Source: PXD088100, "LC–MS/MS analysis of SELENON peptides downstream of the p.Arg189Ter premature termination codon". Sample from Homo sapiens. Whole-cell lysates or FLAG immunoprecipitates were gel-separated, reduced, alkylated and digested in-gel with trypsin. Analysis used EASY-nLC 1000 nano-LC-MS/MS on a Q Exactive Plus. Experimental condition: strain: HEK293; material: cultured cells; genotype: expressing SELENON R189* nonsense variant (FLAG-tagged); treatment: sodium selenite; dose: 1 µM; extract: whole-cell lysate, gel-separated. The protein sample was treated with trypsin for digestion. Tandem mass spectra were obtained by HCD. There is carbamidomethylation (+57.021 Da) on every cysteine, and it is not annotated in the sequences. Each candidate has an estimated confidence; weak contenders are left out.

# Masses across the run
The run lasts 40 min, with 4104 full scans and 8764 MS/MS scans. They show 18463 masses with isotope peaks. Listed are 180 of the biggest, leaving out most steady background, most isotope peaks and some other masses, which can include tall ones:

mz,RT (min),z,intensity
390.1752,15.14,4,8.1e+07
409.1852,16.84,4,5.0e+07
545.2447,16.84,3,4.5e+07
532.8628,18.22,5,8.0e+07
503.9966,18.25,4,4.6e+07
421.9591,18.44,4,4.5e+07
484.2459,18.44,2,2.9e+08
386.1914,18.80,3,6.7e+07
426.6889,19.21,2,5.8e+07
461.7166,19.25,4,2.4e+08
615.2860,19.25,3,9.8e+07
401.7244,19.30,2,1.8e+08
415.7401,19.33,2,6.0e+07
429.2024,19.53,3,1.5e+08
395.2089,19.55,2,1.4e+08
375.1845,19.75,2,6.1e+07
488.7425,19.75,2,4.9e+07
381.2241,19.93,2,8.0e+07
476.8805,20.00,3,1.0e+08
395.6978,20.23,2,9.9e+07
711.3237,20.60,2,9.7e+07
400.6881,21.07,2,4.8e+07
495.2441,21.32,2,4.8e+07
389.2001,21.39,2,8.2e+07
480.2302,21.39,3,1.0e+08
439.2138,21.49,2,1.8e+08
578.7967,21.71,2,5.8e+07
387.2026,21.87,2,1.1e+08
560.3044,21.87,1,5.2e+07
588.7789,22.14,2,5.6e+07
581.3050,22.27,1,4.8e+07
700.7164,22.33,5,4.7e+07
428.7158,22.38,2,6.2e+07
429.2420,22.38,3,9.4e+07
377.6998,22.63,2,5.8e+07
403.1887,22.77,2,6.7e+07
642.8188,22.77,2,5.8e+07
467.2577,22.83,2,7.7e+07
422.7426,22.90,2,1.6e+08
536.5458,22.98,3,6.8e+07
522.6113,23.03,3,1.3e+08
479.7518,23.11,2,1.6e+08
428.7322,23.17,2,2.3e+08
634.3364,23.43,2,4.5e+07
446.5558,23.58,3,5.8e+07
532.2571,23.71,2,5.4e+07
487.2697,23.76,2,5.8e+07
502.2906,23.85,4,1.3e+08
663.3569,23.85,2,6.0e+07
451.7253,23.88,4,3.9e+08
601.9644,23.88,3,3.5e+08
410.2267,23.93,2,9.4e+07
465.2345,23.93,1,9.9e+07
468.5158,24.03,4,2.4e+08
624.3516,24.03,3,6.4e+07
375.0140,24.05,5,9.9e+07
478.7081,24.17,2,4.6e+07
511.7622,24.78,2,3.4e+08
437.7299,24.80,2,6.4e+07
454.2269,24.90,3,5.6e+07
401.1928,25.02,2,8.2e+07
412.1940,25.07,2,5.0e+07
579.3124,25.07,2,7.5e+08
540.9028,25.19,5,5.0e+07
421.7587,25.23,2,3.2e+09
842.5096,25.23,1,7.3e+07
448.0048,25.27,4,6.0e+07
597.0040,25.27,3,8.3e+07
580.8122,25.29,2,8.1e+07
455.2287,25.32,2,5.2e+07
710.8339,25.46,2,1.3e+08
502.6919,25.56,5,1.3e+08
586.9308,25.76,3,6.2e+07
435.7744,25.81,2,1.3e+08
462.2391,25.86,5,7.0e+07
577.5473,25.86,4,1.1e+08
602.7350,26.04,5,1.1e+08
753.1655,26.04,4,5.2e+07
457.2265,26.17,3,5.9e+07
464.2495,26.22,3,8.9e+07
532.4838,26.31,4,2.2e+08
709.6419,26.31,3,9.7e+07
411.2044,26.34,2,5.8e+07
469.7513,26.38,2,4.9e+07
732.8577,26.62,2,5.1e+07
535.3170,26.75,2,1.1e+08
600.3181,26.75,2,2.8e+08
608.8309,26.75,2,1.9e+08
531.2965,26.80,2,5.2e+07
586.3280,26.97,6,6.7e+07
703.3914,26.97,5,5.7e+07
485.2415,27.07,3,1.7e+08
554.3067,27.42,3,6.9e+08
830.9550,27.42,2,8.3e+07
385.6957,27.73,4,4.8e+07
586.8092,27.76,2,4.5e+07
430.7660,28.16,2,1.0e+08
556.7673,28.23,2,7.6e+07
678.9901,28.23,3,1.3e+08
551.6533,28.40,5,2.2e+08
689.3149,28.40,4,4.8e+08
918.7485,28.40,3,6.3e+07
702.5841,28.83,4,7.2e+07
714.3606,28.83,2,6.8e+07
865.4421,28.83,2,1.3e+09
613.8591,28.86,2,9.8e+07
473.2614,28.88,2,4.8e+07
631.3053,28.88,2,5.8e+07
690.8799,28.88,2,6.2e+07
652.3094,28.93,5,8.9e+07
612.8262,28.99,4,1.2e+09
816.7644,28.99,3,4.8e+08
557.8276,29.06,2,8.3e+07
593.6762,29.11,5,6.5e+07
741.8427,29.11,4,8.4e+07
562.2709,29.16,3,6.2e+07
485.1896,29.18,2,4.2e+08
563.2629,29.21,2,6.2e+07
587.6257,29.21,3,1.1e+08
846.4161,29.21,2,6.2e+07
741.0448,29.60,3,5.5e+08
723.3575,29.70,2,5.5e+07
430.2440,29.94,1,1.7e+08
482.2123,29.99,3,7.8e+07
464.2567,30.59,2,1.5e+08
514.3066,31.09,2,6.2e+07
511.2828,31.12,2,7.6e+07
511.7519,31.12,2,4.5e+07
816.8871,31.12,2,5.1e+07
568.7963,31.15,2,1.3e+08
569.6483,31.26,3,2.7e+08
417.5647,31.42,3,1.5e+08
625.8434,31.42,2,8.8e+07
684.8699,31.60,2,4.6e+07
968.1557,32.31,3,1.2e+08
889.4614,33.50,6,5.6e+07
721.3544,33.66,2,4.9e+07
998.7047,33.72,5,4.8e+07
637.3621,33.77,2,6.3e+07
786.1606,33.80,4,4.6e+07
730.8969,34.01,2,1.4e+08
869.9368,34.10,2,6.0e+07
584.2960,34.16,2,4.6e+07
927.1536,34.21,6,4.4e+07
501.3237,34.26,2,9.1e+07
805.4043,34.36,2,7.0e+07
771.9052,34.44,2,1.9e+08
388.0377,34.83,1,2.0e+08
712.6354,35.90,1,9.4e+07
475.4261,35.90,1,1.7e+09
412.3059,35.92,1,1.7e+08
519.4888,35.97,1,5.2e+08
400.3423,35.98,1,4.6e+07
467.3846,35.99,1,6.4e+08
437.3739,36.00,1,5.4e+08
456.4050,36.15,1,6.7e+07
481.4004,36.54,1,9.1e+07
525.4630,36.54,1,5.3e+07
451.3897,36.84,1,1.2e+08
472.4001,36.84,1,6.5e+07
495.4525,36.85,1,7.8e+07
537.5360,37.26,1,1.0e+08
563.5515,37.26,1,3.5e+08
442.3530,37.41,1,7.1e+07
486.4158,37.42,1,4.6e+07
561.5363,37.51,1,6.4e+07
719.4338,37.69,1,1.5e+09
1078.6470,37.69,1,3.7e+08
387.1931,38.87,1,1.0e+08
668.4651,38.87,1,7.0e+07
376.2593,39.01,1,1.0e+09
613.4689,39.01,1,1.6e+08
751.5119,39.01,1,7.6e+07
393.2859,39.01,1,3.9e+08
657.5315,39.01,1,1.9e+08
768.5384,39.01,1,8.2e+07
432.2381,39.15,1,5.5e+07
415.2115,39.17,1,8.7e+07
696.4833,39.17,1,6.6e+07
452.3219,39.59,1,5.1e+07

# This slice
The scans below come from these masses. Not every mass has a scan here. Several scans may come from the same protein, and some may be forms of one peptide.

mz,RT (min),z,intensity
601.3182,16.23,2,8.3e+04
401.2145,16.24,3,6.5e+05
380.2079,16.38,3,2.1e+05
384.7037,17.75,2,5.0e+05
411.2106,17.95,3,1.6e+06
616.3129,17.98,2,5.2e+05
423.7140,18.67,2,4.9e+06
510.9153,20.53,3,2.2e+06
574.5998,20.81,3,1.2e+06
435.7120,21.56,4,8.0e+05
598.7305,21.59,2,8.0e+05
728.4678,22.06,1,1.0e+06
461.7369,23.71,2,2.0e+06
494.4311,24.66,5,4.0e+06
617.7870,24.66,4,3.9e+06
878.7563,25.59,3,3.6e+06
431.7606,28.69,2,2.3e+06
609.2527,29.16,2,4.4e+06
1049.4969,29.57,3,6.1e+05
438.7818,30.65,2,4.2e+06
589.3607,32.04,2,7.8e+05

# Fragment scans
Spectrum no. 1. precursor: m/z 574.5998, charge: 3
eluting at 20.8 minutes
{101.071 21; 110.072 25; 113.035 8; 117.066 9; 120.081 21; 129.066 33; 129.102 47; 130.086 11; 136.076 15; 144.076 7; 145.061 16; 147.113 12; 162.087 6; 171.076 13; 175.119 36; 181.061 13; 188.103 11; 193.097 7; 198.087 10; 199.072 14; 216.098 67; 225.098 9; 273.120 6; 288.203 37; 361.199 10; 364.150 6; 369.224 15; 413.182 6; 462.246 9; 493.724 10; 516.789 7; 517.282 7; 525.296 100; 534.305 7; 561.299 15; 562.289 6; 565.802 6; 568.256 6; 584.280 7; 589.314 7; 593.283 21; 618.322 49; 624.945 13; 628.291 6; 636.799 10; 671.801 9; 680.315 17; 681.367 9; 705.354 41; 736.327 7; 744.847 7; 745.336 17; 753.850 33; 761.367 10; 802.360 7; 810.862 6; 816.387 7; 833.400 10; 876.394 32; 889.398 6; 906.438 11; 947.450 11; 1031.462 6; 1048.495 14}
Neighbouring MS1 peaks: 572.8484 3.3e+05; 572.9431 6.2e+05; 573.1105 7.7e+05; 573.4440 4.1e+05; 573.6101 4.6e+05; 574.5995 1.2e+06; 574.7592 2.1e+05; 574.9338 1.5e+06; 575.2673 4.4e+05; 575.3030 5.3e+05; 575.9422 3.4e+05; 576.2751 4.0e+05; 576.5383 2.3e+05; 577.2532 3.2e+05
Leading candidate: TNFSSHTNQSGGSELR
Match confidence: 0.99
Other contenders: none
Protein: E3 ubiquitin-protein ligase RNF6 (RNF6, Q9Y252)
Fragment annotation:
101.071 immonium Q
110.072 immonium H
117.066 internal-SG-CO
120.081 immonium F
145.061 internal-SG
175.119 y1
188.103 a2
198.087 b2-H2O
199.072 b2-NH3
216.098 b2
225.098 internal-SH
273.120 internal-QSG
288.203 y2
561.299 y5
584.280 y11-H2O^2
593.283 y11^2
618.322 y6
628.291 y12-NH3^2
636.799 y12^2
671.801 y13-NH3^2
680.315 y13^2
705.354 y7
744.847 y14-H2O^2
745.336 y14-NH3^2
753.850 y14^2
802.360 y15-NH3^2
810.862 y15^2
816.387 y8-NH3
947.450 y9
1048.495 y10

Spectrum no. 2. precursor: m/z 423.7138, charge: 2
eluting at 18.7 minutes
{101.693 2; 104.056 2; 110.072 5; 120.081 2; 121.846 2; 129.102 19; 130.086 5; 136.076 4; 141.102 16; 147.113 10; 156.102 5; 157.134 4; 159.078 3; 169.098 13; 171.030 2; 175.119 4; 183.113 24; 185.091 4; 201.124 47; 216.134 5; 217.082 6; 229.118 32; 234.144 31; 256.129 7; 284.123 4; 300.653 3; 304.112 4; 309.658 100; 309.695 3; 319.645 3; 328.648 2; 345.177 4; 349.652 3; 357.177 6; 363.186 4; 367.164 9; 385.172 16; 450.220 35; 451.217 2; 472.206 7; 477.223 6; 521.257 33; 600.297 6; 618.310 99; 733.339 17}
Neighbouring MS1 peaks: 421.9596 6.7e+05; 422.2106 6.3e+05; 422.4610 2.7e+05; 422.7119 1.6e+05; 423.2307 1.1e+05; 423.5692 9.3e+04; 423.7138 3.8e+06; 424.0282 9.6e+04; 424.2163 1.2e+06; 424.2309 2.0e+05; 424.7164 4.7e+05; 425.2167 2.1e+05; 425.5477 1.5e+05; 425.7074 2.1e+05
Leading candidate: IDPASESK
Match confidence: 0.99
Other contenders: none
Protein: Forkhead box protein K2 (FOXK2, Q01167)
Fragment annotation:
129.102 y1-H2O
130.086 y1-NH3
141.102 internal-PA-CO
147.113 y1
159.078 internal-AS
169.098 internal-PA
201.124 a2
216.134 y2-H2O
217.082 internal-SE
229.118 b2
234.144 y2
256.129 internal-PAS
284.123 internal-DPA
300.653 y6-H2O^2
304.112 internal-SES
309.658 y6^2
345.177 y3-H2O
363.186 y3
385.172 internal-PASE
450.220 y4
472.206 internal-PASES
521.257 y5
600.297 y6-H2O
618.310 y6
733.339 y7

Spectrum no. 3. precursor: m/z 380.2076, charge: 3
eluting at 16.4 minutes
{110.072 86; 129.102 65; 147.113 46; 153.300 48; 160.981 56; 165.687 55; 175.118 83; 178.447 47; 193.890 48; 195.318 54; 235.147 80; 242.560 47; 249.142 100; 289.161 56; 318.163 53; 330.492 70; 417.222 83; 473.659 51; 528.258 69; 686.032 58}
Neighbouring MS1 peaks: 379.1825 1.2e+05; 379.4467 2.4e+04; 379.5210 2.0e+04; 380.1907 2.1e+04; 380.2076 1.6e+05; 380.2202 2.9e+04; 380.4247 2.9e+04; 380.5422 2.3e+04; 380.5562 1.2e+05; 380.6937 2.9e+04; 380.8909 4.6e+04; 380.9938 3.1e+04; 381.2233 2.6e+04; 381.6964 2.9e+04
Leading candidate: no reliable match

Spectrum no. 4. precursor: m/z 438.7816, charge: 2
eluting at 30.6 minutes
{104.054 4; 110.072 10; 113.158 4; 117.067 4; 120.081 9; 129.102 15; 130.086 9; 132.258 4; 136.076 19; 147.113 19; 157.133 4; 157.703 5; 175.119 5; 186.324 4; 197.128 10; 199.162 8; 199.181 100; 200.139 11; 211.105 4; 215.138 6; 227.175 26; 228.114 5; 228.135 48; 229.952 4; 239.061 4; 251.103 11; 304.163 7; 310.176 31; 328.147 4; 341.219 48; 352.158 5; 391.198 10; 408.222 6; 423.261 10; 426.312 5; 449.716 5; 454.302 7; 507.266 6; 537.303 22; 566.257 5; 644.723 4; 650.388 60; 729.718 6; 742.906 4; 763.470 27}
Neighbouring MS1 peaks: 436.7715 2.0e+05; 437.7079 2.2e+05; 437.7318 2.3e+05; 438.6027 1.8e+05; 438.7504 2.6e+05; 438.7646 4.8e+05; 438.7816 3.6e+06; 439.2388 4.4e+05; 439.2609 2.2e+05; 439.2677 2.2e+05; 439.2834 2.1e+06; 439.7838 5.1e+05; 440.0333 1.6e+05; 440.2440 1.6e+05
Leading candidate: LLINLYK
Match confidence: 0.99
Other contenders: none
Protein: Nucleolar protein 11 (NOL11, Q9H8H0)
Fragment annotation:
129.102 y1-H2O
130.086 y1-NH3
136.076 immonium Y
147.113 y1
199.181 a2
200.139 internal-IN-CO
227.175 b2
228.135 internal-IN
310.176 y2
341.219 internal-LIN
391.198 internal-NLY
423.261 y3
454.302 b4
537.303 y4
650.388 y5
763.470 y6

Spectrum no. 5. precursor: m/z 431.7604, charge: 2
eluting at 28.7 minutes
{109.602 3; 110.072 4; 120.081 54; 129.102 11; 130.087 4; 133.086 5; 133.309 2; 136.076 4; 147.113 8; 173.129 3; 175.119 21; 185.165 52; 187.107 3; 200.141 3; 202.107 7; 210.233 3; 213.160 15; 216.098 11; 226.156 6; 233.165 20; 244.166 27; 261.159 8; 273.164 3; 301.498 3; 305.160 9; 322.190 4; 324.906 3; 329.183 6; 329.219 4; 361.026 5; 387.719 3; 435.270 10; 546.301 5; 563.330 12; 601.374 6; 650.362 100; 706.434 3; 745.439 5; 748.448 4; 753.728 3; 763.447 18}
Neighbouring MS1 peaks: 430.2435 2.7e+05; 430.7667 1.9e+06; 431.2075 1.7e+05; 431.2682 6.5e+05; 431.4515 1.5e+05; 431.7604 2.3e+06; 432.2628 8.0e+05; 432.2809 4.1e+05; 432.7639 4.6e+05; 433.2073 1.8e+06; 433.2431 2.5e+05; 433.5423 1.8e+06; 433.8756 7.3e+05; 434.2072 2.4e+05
Leading candidate: VLSQIFR
Match confidence: 0.99
Other contenders: none
Protein: ATPase family gene 2 protein homolog B (AFG2B, Q9BVQ7)
Fragment annotation:
120.081 immonium F
175.119 y1
185.165 a2
213.160 b2
216.098 internal-SQ
233.165 internal-IF-CO
261.159 internal-IF
305.160 y2-NH3
322.190 y2
329.183 internal-LSQ
435.270 y3
546.301 y4-NH3
563.330 y4
650.362 y5
745.439 y6-H2O
763.447 y6

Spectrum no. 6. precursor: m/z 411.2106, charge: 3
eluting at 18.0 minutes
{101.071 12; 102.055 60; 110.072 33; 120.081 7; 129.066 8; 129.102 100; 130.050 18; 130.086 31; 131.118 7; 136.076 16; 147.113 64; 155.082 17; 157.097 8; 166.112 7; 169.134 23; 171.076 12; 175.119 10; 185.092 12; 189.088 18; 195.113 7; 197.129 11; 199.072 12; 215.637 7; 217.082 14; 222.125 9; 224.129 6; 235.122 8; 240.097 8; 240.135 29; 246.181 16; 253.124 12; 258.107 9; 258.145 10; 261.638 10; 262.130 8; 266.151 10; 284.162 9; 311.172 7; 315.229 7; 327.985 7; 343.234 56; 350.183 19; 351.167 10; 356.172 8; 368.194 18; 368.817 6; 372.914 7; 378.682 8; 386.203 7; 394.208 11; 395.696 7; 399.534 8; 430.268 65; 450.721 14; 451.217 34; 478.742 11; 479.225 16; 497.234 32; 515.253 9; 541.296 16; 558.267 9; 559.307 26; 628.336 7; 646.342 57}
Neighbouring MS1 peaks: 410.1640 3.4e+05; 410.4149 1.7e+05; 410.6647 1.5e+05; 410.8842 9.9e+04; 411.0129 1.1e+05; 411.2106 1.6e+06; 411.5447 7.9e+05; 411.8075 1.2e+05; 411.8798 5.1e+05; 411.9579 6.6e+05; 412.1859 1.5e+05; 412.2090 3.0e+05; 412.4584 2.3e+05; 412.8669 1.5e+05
Leading candidate: EKQEASESPVK
Match confidence: 0.99
Other contenders: none
Protein: Forkhead box protein K2 (FOXK2, Q01167)
Fragment annotation:
101.071 immonium Q
102.055 a1
129.102 y1-H2O
130.086 y1-NH3
147.113 y1
169.134 internal-PV-CO
185.092 b3-NH3^2
189.088 internal-SE-CO
197.129 internal-PV
199.072 internal-SE-H2O
215.637 y4^2
217.082 internal-SE
240.097 internal-QE-H2O
240.135 b2-H2O
246.181 y2
258.107 internal-QE
258.145 b2
266.151 internal-SPV-H2O
284.162 internal-SPV
343.234 y3
350.183 y7-H2O^2
368.194 b3-H2O
386.203 b3
430.268 y4
478.742 y9-H2O^2
479.225 y9-NH3^2
497.234 b4-H2O
515.253 b4
541.296 y5-H2O
559.307 y5
628.336 y6-H2O
646.342 y6

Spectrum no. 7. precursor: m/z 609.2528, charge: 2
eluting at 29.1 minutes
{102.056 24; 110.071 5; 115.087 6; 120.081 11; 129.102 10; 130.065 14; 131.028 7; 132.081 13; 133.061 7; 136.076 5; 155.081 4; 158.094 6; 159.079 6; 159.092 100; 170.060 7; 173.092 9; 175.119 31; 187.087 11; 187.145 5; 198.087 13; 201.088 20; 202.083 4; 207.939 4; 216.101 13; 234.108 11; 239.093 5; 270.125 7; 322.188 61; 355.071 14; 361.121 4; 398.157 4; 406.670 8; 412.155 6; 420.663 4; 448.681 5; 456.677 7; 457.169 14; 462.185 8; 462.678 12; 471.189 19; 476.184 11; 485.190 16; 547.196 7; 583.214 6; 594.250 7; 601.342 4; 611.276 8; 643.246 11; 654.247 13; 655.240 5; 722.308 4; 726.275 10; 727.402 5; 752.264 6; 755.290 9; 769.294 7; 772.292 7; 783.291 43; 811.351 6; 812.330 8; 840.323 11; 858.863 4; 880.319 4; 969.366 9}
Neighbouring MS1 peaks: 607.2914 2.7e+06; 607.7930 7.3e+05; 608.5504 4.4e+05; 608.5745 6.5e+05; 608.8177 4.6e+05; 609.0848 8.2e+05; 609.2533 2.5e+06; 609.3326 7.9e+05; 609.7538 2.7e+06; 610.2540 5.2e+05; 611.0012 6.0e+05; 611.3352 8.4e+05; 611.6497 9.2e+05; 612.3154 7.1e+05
Leading candidate: unknown

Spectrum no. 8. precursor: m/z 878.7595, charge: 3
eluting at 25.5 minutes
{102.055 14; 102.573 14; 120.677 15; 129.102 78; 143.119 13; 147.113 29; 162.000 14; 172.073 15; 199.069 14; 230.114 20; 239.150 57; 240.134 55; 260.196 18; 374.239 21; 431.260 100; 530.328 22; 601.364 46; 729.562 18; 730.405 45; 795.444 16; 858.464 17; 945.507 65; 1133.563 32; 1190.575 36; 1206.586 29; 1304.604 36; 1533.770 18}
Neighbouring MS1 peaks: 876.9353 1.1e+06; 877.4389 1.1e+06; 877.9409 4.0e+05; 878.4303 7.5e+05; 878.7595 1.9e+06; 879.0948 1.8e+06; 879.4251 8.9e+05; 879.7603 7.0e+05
Leading candidate: no peptide assigned

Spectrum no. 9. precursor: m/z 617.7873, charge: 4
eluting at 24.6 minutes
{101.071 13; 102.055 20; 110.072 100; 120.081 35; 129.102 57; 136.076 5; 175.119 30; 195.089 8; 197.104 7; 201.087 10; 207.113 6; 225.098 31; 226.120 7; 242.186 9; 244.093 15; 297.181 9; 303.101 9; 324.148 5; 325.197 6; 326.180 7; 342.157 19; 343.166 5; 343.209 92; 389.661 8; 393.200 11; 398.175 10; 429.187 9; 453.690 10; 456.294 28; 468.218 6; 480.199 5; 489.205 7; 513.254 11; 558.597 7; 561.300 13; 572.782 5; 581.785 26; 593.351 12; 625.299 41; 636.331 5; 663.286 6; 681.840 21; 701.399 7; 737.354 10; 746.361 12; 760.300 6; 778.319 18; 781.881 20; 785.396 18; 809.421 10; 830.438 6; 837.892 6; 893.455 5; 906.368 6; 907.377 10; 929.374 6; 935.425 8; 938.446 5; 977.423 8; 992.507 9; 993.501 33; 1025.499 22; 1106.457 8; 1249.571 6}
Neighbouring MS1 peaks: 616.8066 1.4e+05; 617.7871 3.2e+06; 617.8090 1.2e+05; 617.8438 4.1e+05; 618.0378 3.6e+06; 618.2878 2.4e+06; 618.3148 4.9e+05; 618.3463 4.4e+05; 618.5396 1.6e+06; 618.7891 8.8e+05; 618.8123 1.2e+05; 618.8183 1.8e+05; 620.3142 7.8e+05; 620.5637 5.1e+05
Leading candidate: FGHSSFDQAEISHSESEHLPAR
Match confidence: 0.99
Other contenders: none
Protein: Large subunit GTPase 1 homolog (LSG1, Q9H089)
Fragment annotation:
101.071 immonium Q
102.055 immonium E
110.072 immonium H
120.081 immonium F
175.119 y1
195.089 internal-GH
197.104 internal-HS-CO
201.087 internal-AE
225.098 internal-HS
244.093 internal-DQ
297.181 y5^2
324.148 b3-H2O
325.197 y3-H2O
326.180 y3-NH3
342.157 b3
343.209 y3
389.661 b7^2
429.187 b4
453.690 b8^2
456.294 y4
480.199 b9-H2O^2
489.205 b9^2
513.254 y9^2
572.782 y10-H2O^2
581.785 y10^2
593.351 y5
625.299 y11^2
663.286 b6
681.840 y12^2
737.354 y13-H2O^2
746.361 y13^2
760.300 b7-H2O
778.319 b7
781.881 y14^2
809.421 y7
906.368 b8
929.374 b17-H2O^2
977.423 b9
1025.499 y9
1106.457 b10
1249.571 y11

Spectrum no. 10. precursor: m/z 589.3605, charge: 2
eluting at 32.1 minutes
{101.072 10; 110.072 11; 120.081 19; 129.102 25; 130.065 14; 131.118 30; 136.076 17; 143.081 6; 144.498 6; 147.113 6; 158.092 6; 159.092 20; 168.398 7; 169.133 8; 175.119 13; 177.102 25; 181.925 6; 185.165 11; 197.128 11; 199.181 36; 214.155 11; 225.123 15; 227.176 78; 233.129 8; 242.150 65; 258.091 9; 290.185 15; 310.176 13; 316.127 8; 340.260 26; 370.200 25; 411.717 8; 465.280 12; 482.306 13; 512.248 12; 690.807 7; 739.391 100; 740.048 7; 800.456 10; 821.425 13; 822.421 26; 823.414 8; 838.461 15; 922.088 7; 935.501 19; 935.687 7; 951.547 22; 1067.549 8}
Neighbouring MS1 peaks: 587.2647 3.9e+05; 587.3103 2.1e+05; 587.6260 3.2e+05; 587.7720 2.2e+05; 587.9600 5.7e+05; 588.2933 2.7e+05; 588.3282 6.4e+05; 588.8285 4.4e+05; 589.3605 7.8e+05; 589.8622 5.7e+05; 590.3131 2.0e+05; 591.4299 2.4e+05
Leading candidate: LLLVPCPPLR
Match confidence: 0.99
Other contenders: none
Protein: ATPase family gene 2 protein homolog B (AFG2B, Q9BVQ7)
Fragment annotation:
158.092 y1-NH3
169.133 internal-VP-CO
175.119 y1
197.128 internal-VP
199.181 a2
227.176 b2
258.091 internal-PC
340.260 b3
370.200 y6^2
465.280 y4-NH3
482.306 y4
739.391 y6
838.461 y7
951.547 y8

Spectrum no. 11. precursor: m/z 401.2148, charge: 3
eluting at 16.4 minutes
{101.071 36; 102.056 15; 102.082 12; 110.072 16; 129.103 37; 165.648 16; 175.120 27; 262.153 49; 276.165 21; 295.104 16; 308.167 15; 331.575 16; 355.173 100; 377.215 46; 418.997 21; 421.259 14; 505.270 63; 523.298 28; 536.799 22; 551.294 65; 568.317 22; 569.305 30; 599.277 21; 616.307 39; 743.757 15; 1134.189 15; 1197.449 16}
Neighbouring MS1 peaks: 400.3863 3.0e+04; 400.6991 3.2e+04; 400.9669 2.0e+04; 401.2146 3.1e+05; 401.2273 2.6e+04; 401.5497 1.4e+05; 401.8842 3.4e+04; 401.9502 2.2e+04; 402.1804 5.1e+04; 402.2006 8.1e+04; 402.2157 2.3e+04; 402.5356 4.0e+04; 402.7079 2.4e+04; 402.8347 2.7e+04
Leading candidate: ESRPVQQTTR
Match confidence: 0.99
Other contenders: none
Protein: E3 ubiquitin-protein ligase RNF6 (RNF6, Q9Y252)
Fragment annotation:
101.071 immonium Q
102.056 a1
175.120 y1
276.165 y2
308.167 y5-H2O^2
355.173 b3-H2O
377.215 y3
505.270 y4
536.799 y9^2
551.294 b5-H2O
569.305 b5
616.307 y5-NH3

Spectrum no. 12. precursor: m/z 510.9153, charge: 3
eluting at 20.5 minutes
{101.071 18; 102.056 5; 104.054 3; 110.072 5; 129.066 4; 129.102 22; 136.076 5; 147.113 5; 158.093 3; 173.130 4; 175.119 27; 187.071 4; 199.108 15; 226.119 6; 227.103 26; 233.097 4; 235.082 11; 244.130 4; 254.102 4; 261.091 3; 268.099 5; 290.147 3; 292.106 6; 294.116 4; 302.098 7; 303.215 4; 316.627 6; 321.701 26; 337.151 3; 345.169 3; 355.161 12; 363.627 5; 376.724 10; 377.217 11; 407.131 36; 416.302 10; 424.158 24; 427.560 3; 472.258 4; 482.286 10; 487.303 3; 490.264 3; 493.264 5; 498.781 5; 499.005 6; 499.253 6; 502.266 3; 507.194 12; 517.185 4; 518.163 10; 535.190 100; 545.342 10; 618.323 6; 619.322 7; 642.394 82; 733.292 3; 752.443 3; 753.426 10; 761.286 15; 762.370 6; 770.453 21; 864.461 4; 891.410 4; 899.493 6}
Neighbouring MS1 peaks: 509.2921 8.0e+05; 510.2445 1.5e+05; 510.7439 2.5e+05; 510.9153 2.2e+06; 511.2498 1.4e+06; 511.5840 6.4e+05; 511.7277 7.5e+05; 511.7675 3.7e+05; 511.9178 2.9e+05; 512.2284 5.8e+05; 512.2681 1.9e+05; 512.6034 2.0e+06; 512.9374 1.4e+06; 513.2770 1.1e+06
Leading candidate: HN[Ammonia-loss]GDQPEQPELKR
Match confidence: 0.70
Other contenders: none
Protein: Forkhead box protein K2 (FOXK2, Q01167), if the peptide is right
Fragment annotation:
101.071 immonium Q
102.056 immonium E
110.072 immonium H
158.093 y1-NH3
175.119 y1
199.108 internal-PE-CO
226.119 internal-QP
227.103 internal-PE
235.082 b2
268.099 b5^2
292.106 b3
303.215 y2
316.627 b6^2
321.701 y5^2
337.151 internal-QPE-H2O
355.161 internal-QPE
376.724 y6-H2O^2
377.217 y6-NH3^2
407.131 b4
416.302 y3
490.264 y8-NH3^2
498.781 y8^2
507.194 a5
517.185 b5-H2O
518.163 b5-NH3
535.190 b5
545.342 y4
642.394 y5
733.292 a7
752.443 y6-H2O
753.426 y6-NH3
761.286 b7
770.453 y6
899.493 y7

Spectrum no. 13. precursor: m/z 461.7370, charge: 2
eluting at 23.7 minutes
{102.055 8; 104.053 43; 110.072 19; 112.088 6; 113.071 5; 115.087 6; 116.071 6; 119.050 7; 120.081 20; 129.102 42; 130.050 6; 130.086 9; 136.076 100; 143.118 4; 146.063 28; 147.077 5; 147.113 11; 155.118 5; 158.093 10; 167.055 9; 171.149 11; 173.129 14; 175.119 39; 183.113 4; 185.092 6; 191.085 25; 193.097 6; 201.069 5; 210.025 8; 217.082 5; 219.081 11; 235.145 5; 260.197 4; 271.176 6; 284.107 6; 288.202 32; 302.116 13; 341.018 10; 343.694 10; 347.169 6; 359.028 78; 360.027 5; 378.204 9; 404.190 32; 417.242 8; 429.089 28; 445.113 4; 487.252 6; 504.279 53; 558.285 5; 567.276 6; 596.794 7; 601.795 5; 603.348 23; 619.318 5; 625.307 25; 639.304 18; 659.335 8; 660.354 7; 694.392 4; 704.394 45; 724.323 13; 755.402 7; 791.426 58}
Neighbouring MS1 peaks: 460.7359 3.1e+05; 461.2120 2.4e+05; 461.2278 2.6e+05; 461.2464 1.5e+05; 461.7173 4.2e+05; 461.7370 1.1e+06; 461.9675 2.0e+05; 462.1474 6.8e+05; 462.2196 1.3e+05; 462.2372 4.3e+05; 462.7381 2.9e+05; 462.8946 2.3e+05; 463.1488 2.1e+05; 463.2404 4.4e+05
Leading candidate: MSTVSELR
Match confidence: 0.99
Other contenders: none
Protein: Kinesin-like protein KIF2C (KIF2C, Q99661)
Fragment annotation:
102.055 immonium E
104.053 immonium M
112.088 immonium R-NH3
158.093 y1-NH3
175.119 y1
191.085 a2
201.069 b2-H2O
219.081 b2
271.176 y2-NH3
288.202 y2
302.116 b3-H2O
343.694 y6-H2O^2
417.242 y3
487.252 y4-NH3
504.279 y4
603.348 y5
704.394 y6
791.426 y7

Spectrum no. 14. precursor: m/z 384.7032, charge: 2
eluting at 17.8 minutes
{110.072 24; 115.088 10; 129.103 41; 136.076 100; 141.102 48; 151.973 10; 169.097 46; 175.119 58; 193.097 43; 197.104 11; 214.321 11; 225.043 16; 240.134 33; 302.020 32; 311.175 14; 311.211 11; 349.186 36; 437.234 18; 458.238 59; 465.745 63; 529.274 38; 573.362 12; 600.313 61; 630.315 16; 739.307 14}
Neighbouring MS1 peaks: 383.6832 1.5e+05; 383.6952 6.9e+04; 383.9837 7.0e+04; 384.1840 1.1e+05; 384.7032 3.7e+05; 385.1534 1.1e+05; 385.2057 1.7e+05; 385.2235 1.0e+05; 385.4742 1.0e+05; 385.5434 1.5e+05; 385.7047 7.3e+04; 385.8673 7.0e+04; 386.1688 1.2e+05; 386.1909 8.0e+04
Leading candidate: APAAPADR
Match confidence: 0.99
Other contenders: none
Protein: Zinc finger CCCH domain-containing protein 18 (ZC3H18, Q86VM9)
Fragment annotation:
141.102 a2
169.097 b2
175.119 y1
240.134 b3
311.175 b4
349.186 y7^2
458.238 y4
529.274 y5
600.313 y6

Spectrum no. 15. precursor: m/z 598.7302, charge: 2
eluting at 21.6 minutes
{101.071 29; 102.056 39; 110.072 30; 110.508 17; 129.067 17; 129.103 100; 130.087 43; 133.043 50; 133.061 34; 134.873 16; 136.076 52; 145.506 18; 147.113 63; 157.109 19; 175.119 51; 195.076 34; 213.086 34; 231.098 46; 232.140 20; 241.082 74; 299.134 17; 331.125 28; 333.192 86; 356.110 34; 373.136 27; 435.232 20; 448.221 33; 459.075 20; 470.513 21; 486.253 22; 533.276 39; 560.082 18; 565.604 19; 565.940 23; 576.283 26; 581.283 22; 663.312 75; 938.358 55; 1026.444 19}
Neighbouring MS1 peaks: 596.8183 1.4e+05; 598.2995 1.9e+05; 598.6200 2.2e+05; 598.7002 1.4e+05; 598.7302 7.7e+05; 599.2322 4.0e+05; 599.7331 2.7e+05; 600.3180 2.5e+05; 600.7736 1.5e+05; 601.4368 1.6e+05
Leading candidate: EEDCSQDWK
Match confidence: 0.99
Other contenders: none
Protein: Large subunit GTPase 1 homolog (LSG1, Q9H089)
Fragment annotation:
101.071 immonium Q
102.056 a1
129.103 y1-H2O
130.087 y1-NH3
133.043 immonium C(cam)
147.113 y1
231.098 a2
241.082 b2-H2O
331.125 internal-SQD
333.192 y2
356.110 b3-H2O
448.221 y3
576.283 y4
663.312 y5
938.358 y7

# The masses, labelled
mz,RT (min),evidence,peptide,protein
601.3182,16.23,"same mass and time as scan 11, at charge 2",ESRPVQQTTR,RNF6
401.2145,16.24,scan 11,ESRPVQQTTR,RNF6
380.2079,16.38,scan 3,no label,-
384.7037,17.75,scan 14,APAAPADR,ZC3H18
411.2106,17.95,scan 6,EKQEASESPVK,FOXK2
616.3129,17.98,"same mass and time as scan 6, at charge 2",EKQEASESPVK,FOXK2
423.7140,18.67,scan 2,IDPASESK,FOXK2
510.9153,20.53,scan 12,HN[Ammonia-loss]GDQPEQPELKR (uncertain),"FOXK2, if the peptide is right"
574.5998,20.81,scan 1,TNFSSHTNQSGGSELR,RNF6
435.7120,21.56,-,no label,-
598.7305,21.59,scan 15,EEDCSQDWK,LSG1
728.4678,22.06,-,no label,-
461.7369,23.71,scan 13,MSTVSELR,KIF2C
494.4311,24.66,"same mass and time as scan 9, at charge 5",FGHSSFDQAEISHSESEHLPAR,LSG1
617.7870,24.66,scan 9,FGHSSFDQAEISHSESEHLPAR,LSG1
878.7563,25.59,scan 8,no label,-
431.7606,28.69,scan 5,VLSQIFR,AFG2B
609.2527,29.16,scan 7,no label,-
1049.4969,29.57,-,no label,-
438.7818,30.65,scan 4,LLINLYK,NOL11
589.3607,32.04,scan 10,LLLVPCPPLR,AFG2B

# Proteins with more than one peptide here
- Scans 1 and 11: 2 peptides of E3 ubiquitin-protein ligase RNF6 (RNF6, Q9Y252). These scans cover residues 253-268 and 329-338 of its 685 residues.
- Scans 2 and 6: 2 peptides of Forkhead box protein K2 (FOXK2, Q01167). These scans cover residues 163-173 and 334-341 of its 660 residues. Scan 12 may belong here too.
- Scans 5 and 10: 2 peptides of ATPase family gene 2 protein homolog B (AFG2B, Q9BVQ7). These scans cover residues 99-108 and 545-551 of its 753 residues.
- Scans 9 and 15: 2 peptides of Large subunit GTPase 1 homolog (LSG1, Q9H089). These scans cover residues 268-289 and 329-337 of its 658 residues.